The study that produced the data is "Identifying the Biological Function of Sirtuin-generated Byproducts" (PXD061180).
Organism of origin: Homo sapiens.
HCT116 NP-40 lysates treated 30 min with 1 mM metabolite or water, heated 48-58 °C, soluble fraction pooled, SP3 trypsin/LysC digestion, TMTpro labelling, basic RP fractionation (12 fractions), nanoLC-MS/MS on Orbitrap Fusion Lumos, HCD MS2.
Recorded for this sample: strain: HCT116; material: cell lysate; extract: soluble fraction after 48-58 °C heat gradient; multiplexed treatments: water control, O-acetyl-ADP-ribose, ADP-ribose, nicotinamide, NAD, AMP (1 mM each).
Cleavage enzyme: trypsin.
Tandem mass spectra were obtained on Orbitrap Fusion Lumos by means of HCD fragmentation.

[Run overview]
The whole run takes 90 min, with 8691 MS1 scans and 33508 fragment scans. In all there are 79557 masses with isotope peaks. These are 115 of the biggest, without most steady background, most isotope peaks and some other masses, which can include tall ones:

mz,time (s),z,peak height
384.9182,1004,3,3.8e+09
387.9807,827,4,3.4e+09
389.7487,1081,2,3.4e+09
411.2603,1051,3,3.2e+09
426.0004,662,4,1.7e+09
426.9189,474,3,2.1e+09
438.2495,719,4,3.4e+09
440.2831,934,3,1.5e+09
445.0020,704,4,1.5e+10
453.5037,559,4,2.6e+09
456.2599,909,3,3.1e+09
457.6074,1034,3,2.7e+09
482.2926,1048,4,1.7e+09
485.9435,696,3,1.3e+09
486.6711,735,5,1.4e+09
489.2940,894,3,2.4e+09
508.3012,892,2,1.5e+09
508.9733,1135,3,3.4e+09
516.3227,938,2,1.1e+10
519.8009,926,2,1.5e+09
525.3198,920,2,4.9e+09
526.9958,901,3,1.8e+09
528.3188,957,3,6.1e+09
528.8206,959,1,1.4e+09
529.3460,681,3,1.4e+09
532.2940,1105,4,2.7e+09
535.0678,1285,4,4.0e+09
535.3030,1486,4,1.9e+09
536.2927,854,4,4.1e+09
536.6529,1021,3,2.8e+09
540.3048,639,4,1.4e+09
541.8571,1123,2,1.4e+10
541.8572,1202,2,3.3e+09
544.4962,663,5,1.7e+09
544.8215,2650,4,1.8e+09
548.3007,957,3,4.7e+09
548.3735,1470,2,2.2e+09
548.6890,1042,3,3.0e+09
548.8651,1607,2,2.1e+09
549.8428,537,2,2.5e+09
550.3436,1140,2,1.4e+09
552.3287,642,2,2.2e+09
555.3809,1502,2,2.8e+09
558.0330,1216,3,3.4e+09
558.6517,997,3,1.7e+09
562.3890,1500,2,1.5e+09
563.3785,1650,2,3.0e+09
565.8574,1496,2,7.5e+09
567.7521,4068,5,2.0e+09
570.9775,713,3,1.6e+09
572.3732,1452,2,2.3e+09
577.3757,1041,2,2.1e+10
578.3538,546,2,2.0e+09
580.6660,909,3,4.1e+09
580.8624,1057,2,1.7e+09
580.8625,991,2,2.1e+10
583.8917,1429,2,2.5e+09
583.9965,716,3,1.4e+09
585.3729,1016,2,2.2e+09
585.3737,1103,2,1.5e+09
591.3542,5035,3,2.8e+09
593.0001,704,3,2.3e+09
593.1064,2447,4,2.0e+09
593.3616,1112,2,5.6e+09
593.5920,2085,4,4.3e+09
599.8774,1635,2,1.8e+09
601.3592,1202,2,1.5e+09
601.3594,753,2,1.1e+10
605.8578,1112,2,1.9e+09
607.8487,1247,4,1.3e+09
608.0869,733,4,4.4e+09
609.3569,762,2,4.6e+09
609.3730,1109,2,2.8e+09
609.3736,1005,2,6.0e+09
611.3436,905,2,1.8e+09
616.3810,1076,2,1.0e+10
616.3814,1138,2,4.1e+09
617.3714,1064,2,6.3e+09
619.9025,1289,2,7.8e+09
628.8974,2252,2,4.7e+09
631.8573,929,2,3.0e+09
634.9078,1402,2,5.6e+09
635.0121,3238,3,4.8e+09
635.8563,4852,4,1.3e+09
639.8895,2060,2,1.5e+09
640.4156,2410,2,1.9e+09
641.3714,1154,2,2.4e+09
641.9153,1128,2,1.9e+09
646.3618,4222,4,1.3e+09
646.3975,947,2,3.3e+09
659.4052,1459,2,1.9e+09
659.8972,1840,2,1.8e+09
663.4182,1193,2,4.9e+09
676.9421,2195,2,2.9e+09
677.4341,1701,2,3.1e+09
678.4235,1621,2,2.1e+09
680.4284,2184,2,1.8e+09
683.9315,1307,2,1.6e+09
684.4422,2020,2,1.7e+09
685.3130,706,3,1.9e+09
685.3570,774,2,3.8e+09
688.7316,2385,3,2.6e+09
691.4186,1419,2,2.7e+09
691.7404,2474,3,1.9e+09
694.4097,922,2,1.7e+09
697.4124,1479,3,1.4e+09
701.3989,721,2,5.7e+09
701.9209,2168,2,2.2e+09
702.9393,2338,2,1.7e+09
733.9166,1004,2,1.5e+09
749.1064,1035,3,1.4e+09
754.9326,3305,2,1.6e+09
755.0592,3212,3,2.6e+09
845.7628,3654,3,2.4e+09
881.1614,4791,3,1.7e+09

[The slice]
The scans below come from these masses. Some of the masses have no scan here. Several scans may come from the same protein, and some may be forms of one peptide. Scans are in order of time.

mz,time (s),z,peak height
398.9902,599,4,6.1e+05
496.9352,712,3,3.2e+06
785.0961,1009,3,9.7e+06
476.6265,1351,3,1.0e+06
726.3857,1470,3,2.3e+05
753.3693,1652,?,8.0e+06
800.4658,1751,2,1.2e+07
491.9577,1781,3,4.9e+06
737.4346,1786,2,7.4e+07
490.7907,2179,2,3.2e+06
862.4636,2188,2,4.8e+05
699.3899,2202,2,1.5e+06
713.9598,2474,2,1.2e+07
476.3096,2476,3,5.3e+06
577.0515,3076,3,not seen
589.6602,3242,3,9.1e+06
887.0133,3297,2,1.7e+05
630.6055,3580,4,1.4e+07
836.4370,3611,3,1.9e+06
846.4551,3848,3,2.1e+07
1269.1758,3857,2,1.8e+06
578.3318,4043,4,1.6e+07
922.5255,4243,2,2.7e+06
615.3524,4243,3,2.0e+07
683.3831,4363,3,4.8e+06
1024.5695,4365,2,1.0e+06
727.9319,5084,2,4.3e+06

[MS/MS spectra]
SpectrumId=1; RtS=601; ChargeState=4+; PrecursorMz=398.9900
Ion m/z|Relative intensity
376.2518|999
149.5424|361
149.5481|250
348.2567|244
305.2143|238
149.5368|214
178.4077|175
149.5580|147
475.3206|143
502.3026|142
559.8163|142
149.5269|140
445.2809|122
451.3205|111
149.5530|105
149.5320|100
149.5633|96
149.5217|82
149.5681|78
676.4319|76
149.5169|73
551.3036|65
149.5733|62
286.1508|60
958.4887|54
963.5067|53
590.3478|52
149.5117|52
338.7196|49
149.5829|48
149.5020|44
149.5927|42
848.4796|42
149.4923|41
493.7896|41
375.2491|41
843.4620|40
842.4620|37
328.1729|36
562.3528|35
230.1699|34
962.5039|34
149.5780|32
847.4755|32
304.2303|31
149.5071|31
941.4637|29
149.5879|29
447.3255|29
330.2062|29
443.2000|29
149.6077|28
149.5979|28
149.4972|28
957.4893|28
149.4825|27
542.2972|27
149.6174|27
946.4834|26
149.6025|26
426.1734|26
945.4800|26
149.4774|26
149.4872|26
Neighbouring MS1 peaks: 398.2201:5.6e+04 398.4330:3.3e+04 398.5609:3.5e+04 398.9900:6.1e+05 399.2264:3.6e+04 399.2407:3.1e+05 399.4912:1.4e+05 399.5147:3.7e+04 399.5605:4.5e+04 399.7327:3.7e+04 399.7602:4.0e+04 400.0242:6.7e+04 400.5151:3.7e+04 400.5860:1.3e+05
Interpreted peaks: 451.3205 = y1, 676.4319 = y3, 338.7196 = y3^2, 445.2809 = y5^2, 502.3026 = y6^2, 559.8163 = y7^2, 376.2518 = b1, 475.3206 = b2, 590.3478 = b3, 330.2062 = y3-NH3^2, 493.7896 = y6-NH3^2, 551.3036 = y7-NH3^2, 348.2567 = a1, 447.3255 = a2, 562.3528 = a3, 328.1729 = NGR internal, 443.2000 = DNGR internal, 305.2143 = cleaved tag
Proposed peptide: (tmtpro)-AVDNGRPQK(tmtpro) (firm)

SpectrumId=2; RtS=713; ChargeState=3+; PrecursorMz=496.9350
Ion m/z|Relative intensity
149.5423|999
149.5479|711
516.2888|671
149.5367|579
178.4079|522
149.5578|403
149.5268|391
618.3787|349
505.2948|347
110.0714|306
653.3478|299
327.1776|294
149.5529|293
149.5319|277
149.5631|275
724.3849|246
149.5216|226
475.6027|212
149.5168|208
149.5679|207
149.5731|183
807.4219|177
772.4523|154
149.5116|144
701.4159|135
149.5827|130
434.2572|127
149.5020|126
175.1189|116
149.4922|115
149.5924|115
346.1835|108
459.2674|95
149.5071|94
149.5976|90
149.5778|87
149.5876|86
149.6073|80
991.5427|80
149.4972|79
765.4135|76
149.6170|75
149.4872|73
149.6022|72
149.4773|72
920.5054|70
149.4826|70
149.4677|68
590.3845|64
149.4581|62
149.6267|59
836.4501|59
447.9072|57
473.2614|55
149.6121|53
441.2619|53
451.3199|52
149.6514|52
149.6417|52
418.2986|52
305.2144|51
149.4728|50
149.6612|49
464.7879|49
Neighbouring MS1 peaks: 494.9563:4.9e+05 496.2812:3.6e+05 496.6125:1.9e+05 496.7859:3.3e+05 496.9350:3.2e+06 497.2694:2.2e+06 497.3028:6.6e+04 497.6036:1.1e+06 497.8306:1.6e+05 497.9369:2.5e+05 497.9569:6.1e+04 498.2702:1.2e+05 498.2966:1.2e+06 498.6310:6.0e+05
Interpreted peaks: 175.1189 = y1, 346.1835 = y3, 459.2674 = y4, 516.2888 = y5, 653.3478 = y6, 327.1776 = y6^2, 724.3849 = y7, 434.2572 = b1, 505.2948 = b2, 618.3787 = b3, 765.4135 = b4, 836.4501 = b5, 807.4219 = y8-CH4SO, 920.5054 = y9-CH4SO, 991.5427 = y10-CH4SO, 701.4159 = b4-CH4SO, 772.4523 = b5-CH4SO, 590.3845 = a3, 475.6027 = prec-CH4SO^3, 110.0714 = H immonium, 305.2144 = cleaved tag
Proposed peptide: (tmtpro)-EALM(ox)AHGLGNR (firm)

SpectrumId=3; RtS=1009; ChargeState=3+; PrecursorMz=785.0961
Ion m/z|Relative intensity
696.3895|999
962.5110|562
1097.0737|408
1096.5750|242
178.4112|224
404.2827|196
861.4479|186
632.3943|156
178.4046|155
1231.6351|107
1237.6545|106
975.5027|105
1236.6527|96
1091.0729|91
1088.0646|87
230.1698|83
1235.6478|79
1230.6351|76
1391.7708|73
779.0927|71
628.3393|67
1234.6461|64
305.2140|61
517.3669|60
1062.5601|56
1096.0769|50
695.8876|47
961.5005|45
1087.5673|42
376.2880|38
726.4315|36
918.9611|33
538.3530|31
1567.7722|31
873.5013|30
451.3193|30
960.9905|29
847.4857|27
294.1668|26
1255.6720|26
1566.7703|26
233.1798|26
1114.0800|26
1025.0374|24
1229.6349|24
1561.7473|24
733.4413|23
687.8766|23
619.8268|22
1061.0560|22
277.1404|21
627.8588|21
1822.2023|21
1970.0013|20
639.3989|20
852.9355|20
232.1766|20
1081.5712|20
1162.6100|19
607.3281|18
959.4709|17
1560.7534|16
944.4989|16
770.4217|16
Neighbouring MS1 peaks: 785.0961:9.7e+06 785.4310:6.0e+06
Interpreted peaks: 451.3193 = y1, 538.3530 = y2, 639.3989 = y3, 726.4315 = y4, 873.5013 = y5, 627.8588 = y8^2, 1391.7708 = y9, 696.3895 = y9^2, 861.4479 = y12^2, 918.9611 = y13^2, 975.5027 = y14^2, 404.2827 = b1, 517.3669 = b2, 632.3943 = b3, 733.4413 = b4, 847.4857 = b5, 962.5110 = b6, 1255.6720 = b8, 628.3393 = b8^2, 687.8766 = y9-NH3^2, 852.9355 = y12-NH3^2, 944.4989 = b6-H2O, 1237.6545 = b8-H2O, 619.8268 = b8-NH3^2, 376.2880 = a1, 779.0927 = prec-H2O^3, 294.1668 = HR internal, 305.2140 = cleaved tag
Proposed peptide: (tmtpro)-VIDTNDHRPQFSTSK(tmtpro) (firm)

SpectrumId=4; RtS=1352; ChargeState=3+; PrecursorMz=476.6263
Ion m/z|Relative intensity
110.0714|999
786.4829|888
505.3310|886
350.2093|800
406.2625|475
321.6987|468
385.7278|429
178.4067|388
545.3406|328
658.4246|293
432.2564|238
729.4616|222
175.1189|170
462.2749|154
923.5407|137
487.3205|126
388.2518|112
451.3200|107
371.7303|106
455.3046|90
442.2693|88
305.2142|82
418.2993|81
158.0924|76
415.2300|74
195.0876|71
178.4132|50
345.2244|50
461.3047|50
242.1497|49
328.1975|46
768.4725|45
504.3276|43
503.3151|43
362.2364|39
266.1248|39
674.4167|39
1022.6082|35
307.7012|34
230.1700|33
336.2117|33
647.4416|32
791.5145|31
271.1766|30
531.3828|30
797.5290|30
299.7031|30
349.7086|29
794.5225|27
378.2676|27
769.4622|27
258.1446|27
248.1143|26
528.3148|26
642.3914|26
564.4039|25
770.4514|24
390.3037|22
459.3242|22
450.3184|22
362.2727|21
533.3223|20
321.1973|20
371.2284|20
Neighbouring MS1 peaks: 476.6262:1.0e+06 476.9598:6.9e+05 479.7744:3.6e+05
Interpreted peaks: 175.1189 = y1, 345.2244 = y3, 432.2564 = y4, 545.3406 = y5, 658.4246 = y6, 729.4616 = y7, 786.4829 = y8, 923.5407 = y9, 462.2749 = y9^2, 1022.6082 = y10, 406.2625 = b1, 505.3310 = b2, 642.3914 = b3, 321.6987 = b3^2, 350.2093 = b4^2, 770.4514 = b5, 385.7278 = b5^2, 442.2693 = b6^2, 158.0924 = y1-NH3, 271.1766 = y2-NH3, 328.1975 = y3-NH3, 415.2300 = y4-NH3, 528.3148 = y5-NH3, 768.4725 = y8-H2O, 769.4622 = y8-NH3, 487.3205 = b2-H2O, 533.3223 = b8-H2O^2, 378.2676 = a1, 195.0876 = HG internal, 242.1497 = GAL internal, 258.1446 = LSG internal, 266.1248 = HGA internal, 371.2284 = LLSG internal, 110.0714 = H immonium, 305.2142 = cleaved tag
Proposed peptide: (tmtpro)-TVHGALLSGLR (firm)

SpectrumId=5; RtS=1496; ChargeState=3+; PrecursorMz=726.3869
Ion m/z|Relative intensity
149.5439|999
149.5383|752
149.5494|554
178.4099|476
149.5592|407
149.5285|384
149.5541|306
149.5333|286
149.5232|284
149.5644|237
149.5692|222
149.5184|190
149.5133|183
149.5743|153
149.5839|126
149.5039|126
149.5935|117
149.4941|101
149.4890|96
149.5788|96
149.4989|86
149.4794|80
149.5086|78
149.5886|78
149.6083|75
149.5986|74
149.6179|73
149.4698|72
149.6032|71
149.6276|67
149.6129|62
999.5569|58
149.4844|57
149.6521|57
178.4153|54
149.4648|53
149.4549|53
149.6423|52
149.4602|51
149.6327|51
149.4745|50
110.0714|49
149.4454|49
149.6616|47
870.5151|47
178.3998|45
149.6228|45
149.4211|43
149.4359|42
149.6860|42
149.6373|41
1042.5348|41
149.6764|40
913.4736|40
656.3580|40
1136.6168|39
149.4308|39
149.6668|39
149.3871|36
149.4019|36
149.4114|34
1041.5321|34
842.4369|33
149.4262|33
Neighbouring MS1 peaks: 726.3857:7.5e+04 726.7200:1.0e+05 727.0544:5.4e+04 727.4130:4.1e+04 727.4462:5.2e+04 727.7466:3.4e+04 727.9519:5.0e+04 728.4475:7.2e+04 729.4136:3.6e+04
Interpreted peaks: 870.5151 = y8, 999.5569 = y9, 1136.6168 = y10, 656.3580 = b3, 842.4369 = b4, 913.4736 = b5, 1041.5321 = b6, 110.0714 = H immonium, 1042.5348 = b6 iso1
Proposed peptide: (tmtpro)-SYTWAQHEQQVGVLAR (tentative)

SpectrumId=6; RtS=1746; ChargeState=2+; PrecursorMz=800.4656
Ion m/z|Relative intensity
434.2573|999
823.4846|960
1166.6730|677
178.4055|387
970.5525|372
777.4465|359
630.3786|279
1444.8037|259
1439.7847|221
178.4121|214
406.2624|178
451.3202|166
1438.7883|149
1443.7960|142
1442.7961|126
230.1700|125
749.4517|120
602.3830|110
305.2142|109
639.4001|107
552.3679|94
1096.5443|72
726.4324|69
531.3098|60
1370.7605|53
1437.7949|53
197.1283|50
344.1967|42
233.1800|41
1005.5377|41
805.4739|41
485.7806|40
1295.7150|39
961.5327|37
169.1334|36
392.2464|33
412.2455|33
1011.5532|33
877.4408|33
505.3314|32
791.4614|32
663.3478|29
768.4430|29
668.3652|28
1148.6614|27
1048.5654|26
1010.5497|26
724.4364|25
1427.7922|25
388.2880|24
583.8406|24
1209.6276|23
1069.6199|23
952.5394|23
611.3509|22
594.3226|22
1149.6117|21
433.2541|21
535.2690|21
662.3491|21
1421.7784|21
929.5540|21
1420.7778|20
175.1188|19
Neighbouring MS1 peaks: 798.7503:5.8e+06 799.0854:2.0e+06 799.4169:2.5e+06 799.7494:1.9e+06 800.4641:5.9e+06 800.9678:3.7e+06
Interpreted peaks: 451.3202 = y1, 552.3679 = y2, 639.4001 = y3, 726.4324 = y4, 823.4846 = y5, 412.2455 = y5^2, 970.5525 = y6, 485.7806 = y6^2, 1069.6199 = y7, 1166.6730 = y8, 583.8406 = y8^2, 434.2573 = b1, 531.3098 = b2, 630.3786 = b3, 777.4465 = b4, 961.5327 = b6, 1048.5654 = b7, 1149.6117 = b8, 805.4739 = y5-H2O, 952.5394 = y6-H2O, 1148.6614 = y8-H2O, 406.2624 = a1, 602.3830 = a3, 749.4517 = a4, 791.4614 = prec-H2O^2, 169.1334 = PV-CO internal, 197.1283 = PV internal, 344.1967 = PVF internal, 305.2142 = cleaved tag
Proposed peptide: (tmtpro)-EPVFPSSTK(tmtpro) (firm)

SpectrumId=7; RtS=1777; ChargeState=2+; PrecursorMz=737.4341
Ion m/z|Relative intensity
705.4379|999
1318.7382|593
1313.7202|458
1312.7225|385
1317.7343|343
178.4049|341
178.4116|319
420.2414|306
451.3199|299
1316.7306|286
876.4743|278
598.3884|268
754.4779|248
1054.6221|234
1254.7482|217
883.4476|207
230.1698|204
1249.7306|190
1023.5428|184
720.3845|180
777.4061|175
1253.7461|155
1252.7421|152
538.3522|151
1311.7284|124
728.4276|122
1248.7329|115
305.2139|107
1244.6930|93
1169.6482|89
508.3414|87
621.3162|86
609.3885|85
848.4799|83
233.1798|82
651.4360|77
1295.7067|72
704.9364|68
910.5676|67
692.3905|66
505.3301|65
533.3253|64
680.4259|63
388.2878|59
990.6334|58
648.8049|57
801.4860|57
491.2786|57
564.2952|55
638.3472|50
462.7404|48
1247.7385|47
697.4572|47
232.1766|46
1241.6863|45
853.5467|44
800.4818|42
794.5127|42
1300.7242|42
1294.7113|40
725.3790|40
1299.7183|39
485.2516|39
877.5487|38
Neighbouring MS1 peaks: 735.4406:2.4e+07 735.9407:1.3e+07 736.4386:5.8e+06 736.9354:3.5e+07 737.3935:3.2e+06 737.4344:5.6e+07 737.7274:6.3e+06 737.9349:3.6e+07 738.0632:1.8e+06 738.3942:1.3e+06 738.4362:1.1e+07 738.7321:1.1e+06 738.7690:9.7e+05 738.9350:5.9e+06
Interpreted peaks: 451.3199 = y1, 598.3884 = y2, 697.4572 = y3, 754.4779 = y4, 853.5467 = y5, 910.5676 = y6, 1054.6221 = y8, 420.2414 = b1, 564.2952 = b3, 621.3162 = b4, 720.3845 = b5, 777.4061 = b6, 876.4743 = b7, 1023.5428 = b8, 680.4259 = y3-NH3, 692.3905 = a5, 848.4799 = a7, 728.4276 = prec-H2O^2, 305.2139 = cleaved tag
Proposed peptide: (tmtpro)-DGSGVGVFK(tmtpro) (firm)

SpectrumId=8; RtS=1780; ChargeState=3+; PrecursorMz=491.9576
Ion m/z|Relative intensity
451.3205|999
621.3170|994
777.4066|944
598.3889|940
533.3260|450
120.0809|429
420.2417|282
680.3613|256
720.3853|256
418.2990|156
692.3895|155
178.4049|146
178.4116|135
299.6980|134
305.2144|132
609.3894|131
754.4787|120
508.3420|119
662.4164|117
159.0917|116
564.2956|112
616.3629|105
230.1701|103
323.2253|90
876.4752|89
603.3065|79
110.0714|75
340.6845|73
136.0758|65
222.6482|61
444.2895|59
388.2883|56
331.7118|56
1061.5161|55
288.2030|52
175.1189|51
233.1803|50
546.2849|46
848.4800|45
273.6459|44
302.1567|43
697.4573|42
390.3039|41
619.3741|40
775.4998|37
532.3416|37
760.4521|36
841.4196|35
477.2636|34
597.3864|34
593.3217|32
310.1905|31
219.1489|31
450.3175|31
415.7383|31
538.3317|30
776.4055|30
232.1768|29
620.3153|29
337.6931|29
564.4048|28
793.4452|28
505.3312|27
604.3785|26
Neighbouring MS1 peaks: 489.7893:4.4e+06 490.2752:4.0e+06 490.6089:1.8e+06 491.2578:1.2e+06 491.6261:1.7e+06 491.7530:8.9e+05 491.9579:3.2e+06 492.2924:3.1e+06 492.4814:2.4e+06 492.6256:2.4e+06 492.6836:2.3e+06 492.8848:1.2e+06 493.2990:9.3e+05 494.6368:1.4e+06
Same neutral mass as scan 7, in a different charge state and at about the same time. The peaks in common include scan 7's b4, b5, b6, b7, y1, y2, y3 and y4.
Interpreted peaks: 451.3205 = y1, 598.3889 = y2, 299.6980 = y2^2, 697.4573 = y3, 754.4787 = y4, 420.2417 = b1, 477.2636 = b2, 564.2956 = b3, 621.3170 = b4, 720.3853 = b5, 777.4066 = b6, 876.4752 = b7, 546.2849 = b3-H2O, 603.3065 = b4-H2O, 593.3217 = a4, 692.3895 = a5, 848.4800 = a7, 120.0809 = F immonium, 305.2144 = cleaved tag
Proposed peptide: (tmtpro)-DGSGVGVFK(tmtpro) (firm)

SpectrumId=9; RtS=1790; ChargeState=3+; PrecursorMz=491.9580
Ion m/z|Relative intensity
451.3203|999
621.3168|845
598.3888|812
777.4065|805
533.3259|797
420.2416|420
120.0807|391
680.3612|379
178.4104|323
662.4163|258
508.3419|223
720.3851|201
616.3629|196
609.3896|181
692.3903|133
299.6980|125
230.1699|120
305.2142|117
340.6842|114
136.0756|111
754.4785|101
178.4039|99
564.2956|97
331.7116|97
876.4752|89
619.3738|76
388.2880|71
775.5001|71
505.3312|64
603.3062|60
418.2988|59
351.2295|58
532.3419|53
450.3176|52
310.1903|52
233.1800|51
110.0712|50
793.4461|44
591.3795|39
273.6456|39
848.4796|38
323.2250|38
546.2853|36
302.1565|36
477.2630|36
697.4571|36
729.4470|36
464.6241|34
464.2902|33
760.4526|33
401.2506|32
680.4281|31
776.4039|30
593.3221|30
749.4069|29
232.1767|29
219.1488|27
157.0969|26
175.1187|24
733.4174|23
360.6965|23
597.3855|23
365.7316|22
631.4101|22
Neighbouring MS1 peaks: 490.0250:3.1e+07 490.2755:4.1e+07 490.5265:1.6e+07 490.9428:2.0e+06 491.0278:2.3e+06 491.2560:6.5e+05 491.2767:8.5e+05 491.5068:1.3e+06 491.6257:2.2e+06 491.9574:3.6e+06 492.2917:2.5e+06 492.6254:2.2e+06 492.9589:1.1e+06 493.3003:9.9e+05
The same precursor as scan 8 and at about the same time. Recurring here: scan 8's b5, b6, b7, y1, y2, y2^2, y3 and y4.
Interpreted peaks: 451.3203 = y1, 598.3888 = y2, 299.6980 = y2^2, 697.4571 = y3, 754.4785 = y4, 420.2416 = b1, 477.2630 = b2, 564.2956 = b3, 621.3168 = b4, 720.3851 = b5, 777.4065 = b6, 876.4752 = b7, 680.4281 = y3-NH3, 546.2853 = b3-H2O, 603.3062 = b4-H2O, 593.3221 = a4, 692.3903 = a5, 749.4069 = a6, 848.4796 = a7, 157.0969 = GV internal, 120.0807 = F immonium, 305.2142 = cleaved tag
Proposed peptide: (tmtpro)-DGSGVGVFK(tmtpro) (firm)

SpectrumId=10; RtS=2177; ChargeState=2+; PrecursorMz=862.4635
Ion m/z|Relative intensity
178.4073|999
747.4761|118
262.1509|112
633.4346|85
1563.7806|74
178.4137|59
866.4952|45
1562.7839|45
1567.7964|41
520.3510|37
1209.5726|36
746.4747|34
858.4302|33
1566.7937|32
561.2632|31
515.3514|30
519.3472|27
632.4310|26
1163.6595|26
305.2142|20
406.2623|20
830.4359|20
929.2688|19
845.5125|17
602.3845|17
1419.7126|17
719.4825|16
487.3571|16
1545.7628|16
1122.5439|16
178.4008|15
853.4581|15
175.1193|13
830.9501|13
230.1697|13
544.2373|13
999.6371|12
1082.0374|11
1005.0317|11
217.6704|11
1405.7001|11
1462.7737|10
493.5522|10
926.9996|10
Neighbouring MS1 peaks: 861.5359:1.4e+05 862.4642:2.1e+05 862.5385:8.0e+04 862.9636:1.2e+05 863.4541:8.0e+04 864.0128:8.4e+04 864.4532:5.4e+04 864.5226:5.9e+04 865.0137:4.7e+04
Interpreted peaks: 175.1193 = y1, 262.1509 = y2, 561.2632 = y5, 858.4302 = y8, 1122.5439 = y10, 1209.5726 = y11, 515.3514 = b2, 602.3845 = b3, 866.4952 = b5, 1163.6595 = b8, 1462.7737 = b11, 544.2373 = y5-NH3, 487.3571 = a2, 853.4581 = prec-H2O^2, 305.2142 = cleaved tag
Proposed peptide: (tmtpro)-PISYTPSIPSDSR (firm)

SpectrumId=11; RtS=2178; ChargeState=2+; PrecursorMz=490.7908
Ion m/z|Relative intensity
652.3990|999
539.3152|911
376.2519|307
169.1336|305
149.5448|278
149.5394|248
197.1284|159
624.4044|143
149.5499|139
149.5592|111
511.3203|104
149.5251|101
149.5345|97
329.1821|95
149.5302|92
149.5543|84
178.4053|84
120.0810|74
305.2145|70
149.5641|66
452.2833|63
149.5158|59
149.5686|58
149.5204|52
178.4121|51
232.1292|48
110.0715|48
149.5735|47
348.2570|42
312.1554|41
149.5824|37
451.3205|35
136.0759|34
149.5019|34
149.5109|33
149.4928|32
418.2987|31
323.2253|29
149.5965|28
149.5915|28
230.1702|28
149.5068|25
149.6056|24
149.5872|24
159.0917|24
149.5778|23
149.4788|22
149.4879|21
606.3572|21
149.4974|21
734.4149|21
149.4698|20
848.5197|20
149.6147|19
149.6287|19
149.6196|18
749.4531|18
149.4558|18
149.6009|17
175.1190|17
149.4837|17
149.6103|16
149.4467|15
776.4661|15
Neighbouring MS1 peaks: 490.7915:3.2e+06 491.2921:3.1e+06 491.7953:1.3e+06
Interpreted peaks: 232.1292 = y3, 329.1821 = y4, 452.2833 = b1, 539.3152 = b2, 652.3990 = b3, 749.4531 = b4, 511.3203 = a2, 624.4044 = a3, 120.0810 = F immonium, 305.2145 = cleaved tag
Proposed peptide: (tmtpro)-FSLPAAA (fair)

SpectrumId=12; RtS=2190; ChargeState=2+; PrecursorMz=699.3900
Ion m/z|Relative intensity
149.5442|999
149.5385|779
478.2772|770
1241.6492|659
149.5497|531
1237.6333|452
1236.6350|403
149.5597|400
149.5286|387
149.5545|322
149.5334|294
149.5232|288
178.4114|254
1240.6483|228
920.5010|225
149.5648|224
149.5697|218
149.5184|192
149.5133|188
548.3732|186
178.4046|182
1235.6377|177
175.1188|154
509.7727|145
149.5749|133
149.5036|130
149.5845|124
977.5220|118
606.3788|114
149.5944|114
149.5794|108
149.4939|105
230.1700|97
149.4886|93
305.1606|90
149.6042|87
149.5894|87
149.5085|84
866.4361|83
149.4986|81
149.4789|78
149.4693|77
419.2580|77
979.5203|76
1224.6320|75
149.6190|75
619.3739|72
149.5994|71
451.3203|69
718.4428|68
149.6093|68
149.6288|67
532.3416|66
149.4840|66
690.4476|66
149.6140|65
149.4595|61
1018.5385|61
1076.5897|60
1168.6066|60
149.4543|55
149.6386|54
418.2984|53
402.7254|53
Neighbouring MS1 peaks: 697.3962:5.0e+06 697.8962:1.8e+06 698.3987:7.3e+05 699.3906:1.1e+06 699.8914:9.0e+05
Interpreted peaks: 175.1188 = y1, 478.2772 = y4, 866.4361 = y8, 979.5203 = y9, 419.2580 = b1, 532.3416 = b2, 619.3739 = b3, 718.4428 = b4, 920.5010 = b6, 977.5220 = b7, 1076.5897 = b8, 305.1606 = y2-NH3, 690.4476 = a4
Proposed peptide: (tmtpro)-NLSVSDGVFR (firm)

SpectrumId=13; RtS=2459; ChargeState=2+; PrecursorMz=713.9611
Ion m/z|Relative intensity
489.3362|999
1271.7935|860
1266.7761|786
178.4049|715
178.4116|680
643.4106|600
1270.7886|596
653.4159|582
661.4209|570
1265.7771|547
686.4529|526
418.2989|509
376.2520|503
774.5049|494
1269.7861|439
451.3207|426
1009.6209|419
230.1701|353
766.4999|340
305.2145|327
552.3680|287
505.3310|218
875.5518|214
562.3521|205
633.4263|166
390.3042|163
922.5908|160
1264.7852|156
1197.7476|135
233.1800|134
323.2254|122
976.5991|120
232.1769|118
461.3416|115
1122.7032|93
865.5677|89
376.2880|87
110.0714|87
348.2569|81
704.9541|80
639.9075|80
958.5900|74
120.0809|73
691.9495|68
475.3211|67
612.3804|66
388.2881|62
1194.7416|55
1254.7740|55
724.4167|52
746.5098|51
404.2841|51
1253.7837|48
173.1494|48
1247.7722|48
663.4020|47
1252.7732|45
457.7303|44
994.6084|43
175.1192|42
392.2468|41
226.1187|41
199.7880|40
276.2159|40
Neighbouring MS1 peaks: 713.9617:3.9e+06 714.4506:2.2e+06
Interpreted peaks: 451.3207 = y1, 552.3680 = y2, 653.4159 = y3, 766.4999 = y4, 865.5677 = y5, 922.5908 = y6, 1009.6209 = y7, 418.2989 = b1, 505.3310 = b2, 562.3521 = b3, 661.4209 = b4, 774.5049 = b5, 875.5518 = b6, 976.5991 = b7, 643.4106 = b4-H2O, 958.5900 = b7-H2O, 390.3042 = a1, 633.4263 = a4, 746.5098 = a5, 704.9541 = prec-H2O^2, 305.2145 = cleaved tag
Proposed peptide: (tmtpro)-LSGVITTK(tmtpro) (firm)

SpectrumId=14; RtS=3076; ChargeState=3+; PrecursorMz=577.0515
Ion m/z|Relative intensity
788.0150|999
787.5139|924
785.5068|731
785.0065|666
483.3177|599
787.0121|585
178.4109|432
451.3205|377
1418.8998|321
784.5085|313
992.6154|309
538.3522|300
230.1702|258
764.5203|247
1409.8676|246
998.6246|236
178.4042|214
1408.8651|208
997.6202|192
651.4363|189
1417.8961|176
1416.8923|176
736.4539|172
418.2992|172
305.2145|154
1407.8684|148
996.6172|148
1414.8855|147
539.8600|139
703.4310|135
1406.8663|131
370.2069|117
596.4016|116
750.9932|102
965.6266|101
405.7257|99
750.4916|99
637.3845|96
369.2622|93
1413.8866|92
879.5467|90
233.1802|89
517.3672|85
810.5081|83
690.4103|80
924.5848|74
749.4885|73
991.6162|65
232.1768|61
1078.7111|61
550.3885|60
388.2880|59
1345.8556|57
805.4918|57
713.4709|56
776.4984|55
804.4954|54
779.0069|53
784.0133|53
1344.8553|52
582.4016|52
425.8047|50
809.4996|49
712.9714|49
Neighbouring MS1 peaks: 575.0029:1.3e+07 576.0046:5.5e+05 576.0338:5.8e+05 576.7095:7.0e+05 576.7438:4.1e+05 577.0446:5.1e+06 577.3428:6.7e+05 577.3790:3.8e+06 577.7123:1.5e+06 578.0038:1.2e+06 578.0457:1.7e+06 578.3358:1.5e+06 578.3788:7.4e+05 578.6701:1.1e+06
Interpreted peaks: 451.3205 = y1, 538.3522 = y2, 651.4363 = y3, 764.5203 = y4, 879.5467 = y5, 369.2622 = b1^2, 425.8047 = b2^2, 965.6266 = b3, 483.3177 = b3^2, 1078.7111 = b4, 539.8600 = b4^2, 596.4016 = b5^2, 305.2145 = cleaved tag
Proposed peptide: (tmtpro)-K(tmtpro)LDLISK(tmtpro) (fair); (tmtpro)-K(tmtpro)LDILSK(tmtpro) (speculative)
I/L variants: identical fragment masses.

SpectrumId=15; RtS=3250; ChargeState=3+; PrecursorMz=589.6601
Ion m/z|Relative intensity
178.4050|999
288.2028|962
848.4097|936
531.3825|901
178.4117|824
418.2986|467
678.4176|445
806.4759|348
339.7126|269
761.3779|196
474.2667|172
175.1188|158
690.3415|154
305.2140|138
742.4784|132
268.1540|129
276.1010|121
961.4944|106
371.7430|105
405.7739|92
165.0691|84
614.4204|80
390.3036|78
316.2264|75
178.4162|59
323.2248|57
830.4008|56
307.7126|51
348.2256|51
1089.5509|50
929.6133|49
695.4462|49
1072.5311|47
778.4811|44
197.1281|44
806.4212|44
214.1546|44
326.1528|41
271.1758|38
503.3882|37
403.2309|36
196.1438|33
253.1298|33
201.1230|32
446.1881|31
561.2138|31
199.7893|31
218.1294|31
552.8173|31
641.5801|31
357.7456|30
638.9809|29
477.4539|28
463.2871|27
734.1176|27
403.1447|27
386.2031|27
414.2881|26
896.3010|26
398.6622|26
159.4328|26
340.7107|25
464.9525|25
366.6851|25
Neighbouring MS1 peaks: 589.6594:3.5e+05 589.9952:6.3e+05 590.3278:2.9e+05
Interpreted peaks: 175.1188 = y1, 288.2028 = y2, 403.2309 = y3, 474.2667 = y4, 690.3415 = y6, 761.3779 = y7, 848.4097 = y8, 961.4944 = y9, 1089.5509 = y10, 418.2986 = b1, 531.3825 = b2, 678.4176 = b3, 806.4759 = b4, 271.1758 = y2-NH3, 386.2031 = y3-NH3, 830.4008 = y8-H2O, 1072.5311 = y10-NH3, 614.4204 = b3-CH4SO, 742.4784 = b4-CH4SO, 390.3036 = a1, 503.3882 = a2, 778.4811 = a4, 201.1230 = IS internal, 276.1010 = M(ox)Q internal, 403.1447 = TDAD internal, 305.2140 = cleaved tag
Proposed peptide: (tmtpro)-LIM(ox)QISATDADIR (firm)

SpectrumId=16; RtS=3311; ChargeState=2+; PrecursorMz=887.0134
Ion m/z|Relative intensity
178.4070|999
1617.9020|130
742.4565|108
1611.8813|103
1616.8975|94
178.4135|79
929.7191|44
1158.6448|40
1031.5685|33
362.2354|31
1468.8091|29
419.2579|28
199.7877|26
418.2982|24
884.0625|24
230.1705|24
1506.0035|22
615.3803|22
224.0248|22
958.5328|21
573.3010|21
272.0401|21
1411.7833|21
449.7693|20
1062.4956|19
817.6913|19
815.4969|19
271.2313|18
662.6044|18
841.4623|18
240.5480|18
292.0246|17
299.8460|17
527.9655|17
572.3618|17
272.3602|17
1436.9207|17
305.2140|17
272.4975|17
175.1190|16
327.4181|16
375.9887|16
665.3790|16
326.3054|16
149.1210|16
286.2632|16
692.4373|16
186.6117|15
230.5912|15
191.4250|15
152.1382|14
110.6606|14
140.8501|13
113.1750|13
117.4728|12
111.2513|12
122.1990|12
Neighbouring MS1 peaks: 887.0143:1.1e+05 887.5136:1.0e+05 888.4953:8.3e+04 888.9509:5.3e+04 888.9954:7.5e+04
Interpreted peaks: 175.1190 = y1, 742.4565 = y7, 958.5328 = y9, 1158.6448 = y11, 1411.7833 = y14, 362.2354 = b1, 419.2579 = b2, 615.3803 = b4, 815.4969 = b6, 1031.5685 = b8, 305.2140 = cleaved tag
Proposed peptide: (tmtpro)-GGPVTVTDANLVLGR (good)

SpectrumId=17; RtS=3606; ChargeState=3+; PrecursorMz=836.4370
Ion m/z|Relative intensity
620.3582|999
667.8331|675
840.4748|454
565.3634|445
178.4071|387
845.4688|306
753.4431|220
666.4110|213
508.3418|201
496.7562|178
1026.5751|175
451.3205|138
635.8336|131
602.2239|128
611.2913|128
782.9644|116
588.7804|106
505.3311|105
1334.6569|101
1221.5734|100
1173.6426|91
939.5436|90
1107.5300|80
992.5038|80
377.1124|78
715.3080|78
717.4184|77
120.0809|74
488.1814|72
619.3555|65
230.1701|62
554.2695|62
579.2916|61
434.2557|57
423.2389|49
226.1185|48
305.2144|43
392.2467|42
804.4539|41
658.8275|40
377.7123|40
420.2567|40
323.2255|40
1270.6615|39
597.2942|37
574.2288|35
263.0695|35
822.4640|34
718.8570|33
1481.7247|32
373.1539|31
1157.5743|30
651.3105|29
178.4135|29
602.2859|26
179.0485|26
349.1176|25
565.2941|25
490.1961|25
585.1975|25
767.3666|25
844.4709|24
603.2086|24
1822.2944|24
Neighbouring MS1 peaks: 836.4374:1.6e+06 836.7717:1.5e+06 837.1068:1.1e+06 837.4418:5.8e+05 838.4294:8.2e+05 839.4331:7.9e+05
Interpreted peaks: 451.3205 = y1, 508.3418 = y2, 565.3634 = y3, 666.4110 = y4, 753.4431 = y5, 840.4748 = y6, 939.5436 = y7, 1026.5751 = y8, 1173.6426 = y9, 392.2467 = b1, 505.3311 = b2, 620.3582 = b3, 845.4688 = b5, 992.5038 = b6, 1107.5300 = b7, 1221.5734 = b8, 1334.6569 = b9, 1481.7247 = b10, 822.4640 = y6-H2O, 1157.5743 = b8-CH4SO, 1270.6615 = b9-CH4SO, 226.1185 = PQ internal, 263.0695 = M(ox)D internal, 373.1539 = PQM(ox) internal, 377.1124 = M(ox)DN internal, 488.1814 = DPQM(ox) internal, 490.1961 = M(ox)DNL internal, 602.2239 = PQM(ox)DN internal, 715.3080 = PQM(ox)DNL internal, 120.0809 = F immonium, 305.2144 = cleaved tag
Proposed peptide: (tmtpro)-SLDPQM(ox)DNLFSVSSTGGK(tmtpro) (firm)

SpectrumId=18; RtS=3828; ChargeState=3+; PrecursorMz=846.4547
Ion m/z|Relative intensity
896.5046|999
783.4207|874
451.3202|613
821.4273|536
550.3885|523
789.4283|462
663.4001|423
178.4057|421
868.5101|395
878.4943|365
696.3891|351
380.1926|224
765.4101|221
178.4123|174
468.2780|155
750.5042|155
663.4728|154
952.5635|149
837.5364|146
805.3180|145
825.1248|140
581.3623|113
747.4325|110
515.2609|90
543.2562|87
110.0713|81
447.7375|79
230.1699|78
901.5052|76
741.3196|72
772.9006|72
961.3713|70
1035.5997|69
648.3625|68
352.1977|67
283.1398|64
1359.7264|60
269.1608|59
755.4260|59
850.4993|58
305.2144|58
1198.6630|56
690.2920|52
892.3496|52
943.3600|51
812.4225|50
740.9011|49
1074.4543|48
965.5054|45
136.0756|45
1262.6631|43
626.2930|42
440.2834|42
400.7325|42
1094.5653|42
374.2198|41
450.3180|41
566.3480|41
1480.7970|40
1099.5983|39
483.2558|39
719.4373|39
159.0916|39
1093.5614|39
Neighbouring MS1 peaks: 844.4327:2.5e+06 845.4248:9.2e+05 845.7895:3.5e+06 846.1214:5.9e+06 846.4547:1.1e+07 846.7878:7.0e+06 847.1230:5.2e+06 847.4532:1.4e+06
Interpreted peaks: 451.3202 = y1, 550.3885 = y2, 663.4728 = y3, 750.5042 = y4, 837.5364 = y5, 952.5635 = y6, 1099.5983 = y7, 1262.6631 = y8, 772.9006 = y11^2, 821.4273 = y12^2, 468.2780 = b1, 581.3623 = b2, 696.3891 = b3, 783.4207 = b4, 896.5046 = b5, 1035.5997 = y7-CH4SO, 1198.6630 = y8-CH4SO, 1480.7970 = y11-CH4SO, 740.9011 = y11-CH4SO^2, 789.4283 = y12-CH4SO^2, 812.4225 = y12-H2O^2, 765.4101 = b4-H2O, 878.4943 = b5-H2O, 440.2834 = a1, 755.4260 = a4, 868.5101 = a5, 825.1248 = prec-CH4SO^3, 283.1398 = PGQ internal, 380.1926 = PPGQ internal, 543.2562 = PPGQY internal, 690.2920 = PPGQYM(ox) internal, 136.0756 = Y immonium, 305.2144 = cleaved tag
Proposed peptide: (tmtpro)-YLDSIPPGQYM(ox)DSSLVK(tmtpro) (firm)

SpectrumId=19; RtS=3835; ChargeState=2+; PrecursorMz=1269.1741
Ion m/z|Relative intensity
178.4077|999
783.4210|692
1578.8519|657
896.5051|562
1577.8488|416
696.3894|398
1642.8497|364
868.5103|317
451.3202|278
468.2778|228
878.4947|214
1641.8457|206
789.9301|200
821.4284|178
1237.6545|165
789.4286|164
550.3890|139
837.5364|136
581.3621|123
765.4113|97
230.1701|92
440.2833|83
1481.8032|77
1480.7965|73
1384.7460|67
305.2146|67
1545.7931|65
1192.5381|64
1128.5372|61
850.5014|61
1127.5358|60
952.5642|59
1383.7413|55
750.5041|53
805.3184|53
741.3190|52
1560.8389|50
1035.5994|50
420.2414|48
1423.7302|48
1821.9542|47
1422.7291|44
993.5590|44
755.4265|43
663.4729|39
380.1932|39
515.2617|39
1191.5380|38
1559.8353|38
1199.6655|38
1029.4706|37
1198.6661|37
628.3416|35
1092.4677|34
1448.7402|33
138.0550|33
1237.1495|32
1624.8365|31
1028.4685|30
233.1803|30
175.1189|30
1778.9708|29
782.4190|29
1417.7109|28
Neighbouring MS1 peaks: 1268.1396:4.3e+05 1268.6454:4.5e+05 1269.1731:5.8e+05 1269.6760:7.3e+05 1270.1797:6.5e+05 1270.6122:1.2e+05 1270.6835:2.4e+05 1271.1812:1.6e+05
The same neutral mass as scan 18, at another charge and at about the same time. The peaks in common include that scan's b5, y1, y2, y3, y4, y5, y6 and y12^2.
Interpreted peaks: 451.3202 = y1, 550.3890 = y2, 663.4729 = y3, 750.5041 = y4, 837.5364 = y5, 952.5642 = y6, 1641.8457 = y12, 821.4284 = y12^2, 468.2778 = b1, 581.3621 = b2, 696.3894 = b3, 783.4210 = b4, 896.5051 = b5, 993.5590 = b6, 1035.5994 = y7-CH4SO, 1198.6661 = y8-CH4SO, 1383.7413 = y10-CH4SO, 1480.7965 = y11-CH4SO, 1577.8488 = y12-CH4SO, 789.4286 = y12-CH4SO^2, 765.4113 = b4-H2O, 878.4947 = b5-H2O, 440.2833 = a1, 755.4265 = a4, 868.5103 = a5, 380.1932 = PPGQ internal, 305.2146 = cleaved tag, 789.9301 = y12-CH4SO^2 iso1, 1199.6655 = y8-CH4SO iso1, 1384.7460 = y10-CH4SO iso1, 1481.8032 = y11-CH4SO iso1, 1578.8519 = y12-CH4SO iso1, 1642.8497 = y12 iso1
Proposed peptide: (tmtpro)-YLDSIPPGQYM(ox)DSSLVK(tmtpro) (firm)

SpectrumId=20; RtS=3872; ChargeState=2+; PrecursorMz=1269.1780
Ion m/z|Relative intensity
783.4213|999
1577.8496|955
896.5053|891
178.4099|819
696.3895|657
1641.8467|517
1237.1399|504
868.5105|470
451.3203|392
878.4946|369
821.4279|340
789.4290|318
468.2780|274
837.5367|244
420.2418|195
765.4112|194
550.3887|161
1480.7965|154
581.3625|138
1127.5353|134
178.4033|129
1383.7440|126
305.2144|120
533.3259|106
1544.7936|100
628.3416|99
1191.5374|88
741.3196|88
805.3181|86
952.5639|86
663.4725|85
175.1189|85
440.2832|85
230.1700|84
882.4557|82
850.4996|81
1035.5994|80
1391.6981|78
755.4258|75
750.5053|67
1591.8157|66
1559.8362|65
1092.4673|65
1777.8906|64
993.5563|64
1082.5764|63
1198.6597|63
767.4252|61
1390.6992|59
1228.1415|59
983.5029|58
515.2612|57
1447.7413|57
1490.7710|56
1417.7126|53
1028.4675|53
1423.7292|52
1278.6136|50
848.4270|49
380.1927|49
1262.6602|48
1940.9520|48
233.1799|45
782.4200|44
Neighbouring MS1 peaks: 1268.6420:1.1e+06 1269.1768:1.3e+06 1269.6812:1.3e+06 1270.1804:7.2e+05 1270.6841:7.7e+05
Same neutral mass as scan 18, in a different charge state. The peaks in common include scan 18's y1, y2, y3, y4, y5, y6, y8 and y12^2.
Interpreted peaks: 451.3203 = y1, 550.3887 = y2, 663.4725 = y3, 750.5053 = y4, 837.5367 = y5, 952.5639 = y6, 1262.6602 = y8, 1447.7413 = y10, 1544.7936 = y11, 1641.8467 = y12, 821.4279 = y12^2, 468.2780 = b1, 581.3625 = b2, 696.3895 = b3, 783.4213 = b4, 896.5053 = b5, 993.5563 = b6, 1035.5994 = y7-CH4SO, 1082.5764 = y7-NH3, 1198.6597 = y8-CH4SO, 1383.7440 = y10-CH4SO, 1480.7965 = y11-CH4SO, 1577.8496 = y12-CH4SO, 789.4290 = y12-CH4SO^2, 765.4112 = b4-H2O, 878.4946 = b5-H2O, 440.2832 = a1, 755.4258 = a4, 868.5105 = a5, 380.1927 = PPGQ internal, 305.2144 = cleaved tag
Proposed peptide: (tmtpro)-YLDSIPPGQYM(ox)DSSLVK(tmtpro) (firm)

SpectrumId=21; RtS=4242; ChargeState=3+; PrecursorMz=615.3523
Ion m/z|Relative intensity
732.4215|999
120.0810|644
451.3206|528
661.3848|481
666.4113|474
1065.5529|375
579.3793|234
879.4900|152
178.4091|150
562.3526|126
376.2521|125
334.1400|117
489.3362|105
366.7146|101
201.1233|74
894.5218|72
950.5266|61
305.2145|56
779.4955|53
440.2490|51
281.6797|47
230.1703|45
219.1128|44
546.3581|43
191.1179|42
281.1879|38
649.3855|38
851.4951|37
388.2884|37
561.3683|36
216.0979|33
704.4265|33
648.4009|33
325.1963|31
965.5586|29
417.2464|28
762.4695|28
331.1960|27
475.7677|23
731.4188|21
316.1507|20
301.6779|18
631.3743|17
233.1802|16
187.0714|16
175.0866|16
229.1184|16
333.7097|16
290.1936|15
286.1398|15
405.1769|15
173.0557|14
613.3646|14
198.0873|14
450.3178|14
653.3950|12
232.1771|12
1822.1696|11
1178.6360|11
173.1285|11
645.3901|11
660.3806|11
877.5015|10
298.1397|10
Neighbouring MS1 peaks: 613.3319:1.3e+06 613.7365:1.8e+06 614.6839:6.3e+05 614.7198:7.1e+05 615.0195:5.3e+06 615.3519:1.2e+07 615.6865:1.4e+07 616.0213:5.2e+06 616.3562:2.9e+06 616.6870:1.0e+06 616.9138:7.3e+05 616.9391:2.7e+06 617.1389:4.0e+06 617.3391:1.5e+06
Interpreted peaks: 451.3206 = y1, 579.3793 = y2, 290.1936 = y2^2, 666.4113 = y3, 333.7097 = y3^2, 779.4955 = y4, 894.5218 = y5, 965.5586 = y6, 376.2521 = b1, 489.3362 = b2, 546.3581 = b3, 661.3848 = b4, 732.4215 = b5, 879.4900 = b6, 950.5266 = b7, 1065.5529 = b8, 1178.6360 = b9, 561.3683 = y2-H2O, 562.3526 = y2-NH3, 281.6797 = y2-NH3^2, 648.4009 = y3-H2O, 649.3855 = y3-NH3, 325.1963 = y3-NH3^2, 762.4695 = y4-NH3, 877.5015 = y5-NH3, 704.4265 = a5, 851.4951 = a6, 173.0557 = GD internal, 173.1285 = LS-CO internal, 187.0714 = DA internal, 191.1179 = AF-CO internal, 198.0873 = SQ-H2O internal, 201.1233 = LS internal, 216.0979 = SQ internal, 219.1128 = AF internal, 229.1184 = DL internal, 286.1398 = LGD internal, 298.1397 = DLS-H2O internal, 316.1507 = DLS internal, 334.1400 = DAF internal, 405.1769 = DAFA internal, 120.0810 = F immonium, 305.2145 = cleaved tag
Proposed peptide: (tmtpro)-ALGDAFADLSQK(tmtpro) (firm)

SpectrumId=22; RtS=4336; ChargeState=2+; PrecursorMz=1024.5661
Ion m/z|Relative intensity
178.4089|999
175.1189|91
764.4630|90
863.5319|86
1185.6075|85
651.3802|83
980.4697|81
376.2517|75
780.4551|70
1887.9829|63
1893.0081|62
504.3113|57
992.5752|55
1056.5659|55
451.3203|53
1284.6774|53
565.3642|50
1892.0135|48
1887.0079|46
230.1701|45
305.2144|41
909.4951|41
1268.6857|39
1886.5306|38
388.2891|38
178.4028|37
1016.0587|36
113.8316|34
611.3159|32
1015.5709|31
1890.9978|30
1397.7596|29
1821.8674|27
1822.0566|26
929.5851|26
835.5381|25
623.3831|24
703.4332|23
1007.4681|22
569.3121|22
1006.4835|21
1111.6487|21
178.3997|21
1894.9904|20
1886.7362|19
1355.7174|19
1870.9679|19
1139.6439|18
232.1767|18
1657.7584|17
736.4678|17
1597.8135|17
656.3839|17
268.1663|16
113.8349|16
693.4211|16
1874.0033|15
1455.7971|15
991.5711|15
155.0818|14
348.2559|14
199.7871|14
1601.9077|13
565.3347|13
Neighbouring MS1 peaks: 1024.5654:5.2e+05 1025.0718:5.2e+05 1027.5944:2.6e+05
Interpreted peaks: 451.3203 = y1, 565.3642 = y2, 693.4211 = y3, 780.4551 = y4, 909.4951 = y5, 1056.5659 = y6, 1185.6075 = y7, 1284.6774 = y8, 1397.7596 = y9, 376.2517 = b1, 504.3113 = b2, 651.3802 = b3, 764.4630 = b4, 863.5319 = b5, 992.5752 = b6, 1139.6439 = b7, 1268.6857 = b8, 1355.7174 = b9, 1597.8135 = b11, 348.2559 = a1, 623.3831 = a3, 736.4678 = a4, 835.5381 = a5, 1111.6487 = a7, 1015.5709 = prec-H2O^2, 1016.0587 = prec-NH3^2, 305.2144 = cleaved tag
Proposed peptide: (tmtpro)-AQFLVEFESQNK(tmtpro) (firm)

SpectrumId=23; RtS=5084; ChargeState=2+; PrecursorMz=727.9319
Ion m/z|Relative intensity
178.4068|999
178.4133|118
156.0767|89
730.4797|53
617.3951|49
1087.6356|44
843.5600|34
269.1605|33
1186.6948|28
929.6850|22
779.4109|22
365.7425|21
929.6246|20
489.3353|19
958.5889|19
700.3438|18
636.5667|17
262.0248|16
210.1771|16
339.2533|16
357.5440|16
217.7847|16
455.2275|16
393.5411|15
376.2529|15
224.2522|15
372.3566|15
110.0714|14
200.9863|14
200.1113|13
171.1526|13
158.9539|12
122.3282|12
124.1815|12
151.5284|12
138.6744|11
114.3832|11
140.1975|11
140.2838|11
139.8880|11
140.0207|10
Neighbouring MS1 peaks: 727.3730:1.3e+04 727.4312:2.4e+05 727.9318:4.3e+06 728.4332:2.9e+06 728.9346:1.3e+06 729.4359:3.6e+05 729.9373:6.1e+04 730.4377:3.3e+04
Interpreted peaks: 156.0767 = y1, 269.1605 = y2, 376.2529 = b1, 489.3353 = b2, 617.3951 = b3, 730.4797 = b4, 843.5600 = b5, 958.5889 = b6, 1087.6356 = b7, 1186.6948 = b8, 110.0714 = H immonium
Proposed peptide: (tmtpro)-ALQLLDEVLH (firm)

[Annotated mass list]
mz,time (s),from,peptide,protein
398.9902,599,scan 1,(tmtpro)-AVDNGRPQK(tmtpro),FAT1 (or a close relative)
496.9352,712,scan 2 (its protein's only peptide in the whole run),(tmtpro)-EALM(ox)AHGLGNR,ALAD (rests on one peptide)
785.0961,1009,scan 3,(tmtpro)-VIDTNDHRPQFSTSK(tmtpro),FAT1
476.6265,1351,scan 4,(tmtpro)-TVHGALLSGLR,KDM1A
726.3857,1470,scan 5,(tmtpro)-SYTWAQHEQQVGVLAR (uncertain),"OPLAH, if the peptide is right"
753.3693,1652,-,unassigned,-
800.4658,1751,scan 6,(tmtpro)-EPVFPSSTK(tmtpro),ERCC6L
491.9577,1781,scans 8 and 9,(tmtpro)-DGSGVGVFK(tmtpro),FAT1
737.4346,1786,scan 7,(tmtpro)-DGSGVGVFK(tmtpro),FAT1
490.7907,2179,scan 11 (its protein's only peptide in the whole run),(tmtpro)-FSLPAAA (uncertain),"TRIM7, if the peptide is right (rests on one peptide)"
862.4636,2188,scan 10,(tmtpro)-PISYTPSIPSDSR,FAT1
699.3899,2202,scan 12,(tmtpro)-NLSVSDGVFR,FAT1
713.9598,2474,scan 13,(tmtpro)-LSGVITTK(tmtpro),FAT1 (or a close relative)
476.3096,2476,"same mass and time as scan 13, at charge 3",(tmtpro)-LSGVITTK(tmtpro),FAT1 (or a close relative)
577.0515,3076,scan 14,(tmtpro)-K(tmtpro)LDLISK(tmtpro) (I or L uncertain),SLC29A1 (or a close relative)
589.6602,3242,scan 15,(tmtpro)-LIM(ox)QISATDADIR,FAT1
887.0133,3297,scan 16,(tmtpro)-GGPVTVTDANLVLGR,OPLAH
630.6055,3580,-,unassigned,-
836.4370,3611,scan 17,(tmtpro)-SLDPQM(ox)DNLFSVSSTGGK(tmtpro),FAT1
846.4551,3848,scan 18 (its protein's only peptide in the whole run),(tmtpro)-YLDSIPPGQYM(ox)DSSLVK(tmtpro),CDK1 (rests on one peptide)
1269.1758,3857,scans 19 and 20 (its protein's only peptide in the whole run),(tmtpro)-YLDSIPPGQYM(ox)DSSLVK(tmtpro),CDK1 (rests on one peptide)
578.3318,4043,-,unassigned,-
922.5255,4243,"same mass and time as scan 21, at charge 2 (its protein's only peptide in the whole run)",(tmtpro)-ALGDAFADLSQK(tmtpro),ARFIP2 (rests on one peptide)
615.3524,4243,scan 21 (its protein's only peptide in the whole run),(tmtpro)-ALGDAFADLSQK(tmtpro),ARFIP2 (rests on one peptide)
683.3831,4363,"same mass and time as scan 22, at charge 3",(tmtpro)-AQFLVEFESQNK(tmtpro),ERCC6L
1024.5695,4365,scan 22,(tmtpro)-AQFLVEFESQNK(tmtpro),ERCC6L
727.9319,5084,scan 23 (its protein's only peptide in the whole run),(tmtpro)-ALQLLDEVLH,SMAD4 (rests on one peptide)

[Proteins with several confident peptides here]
- Scans 1, 3, 7, 8, 9, 10, 12, 13, 15 and 17: 8 peptides of Protocadherin Fat 1 (FAT1, Q14517). These scans cover residues 1075-1083, 1327-1335, 1446-1460, 2464-2473, 2651-2658, 3041-3053, 3581-3598 and 4253-4265 of its 4588 residues. 2 of the peptides could also come from a close relative.
- Scans 6 and 22: 2 peptides of DNA excision repair protein ERCC-6-like (ERCC6L, Q2NKX8). These scans cover residues 704-715 and 733-741 of its 1250 residues.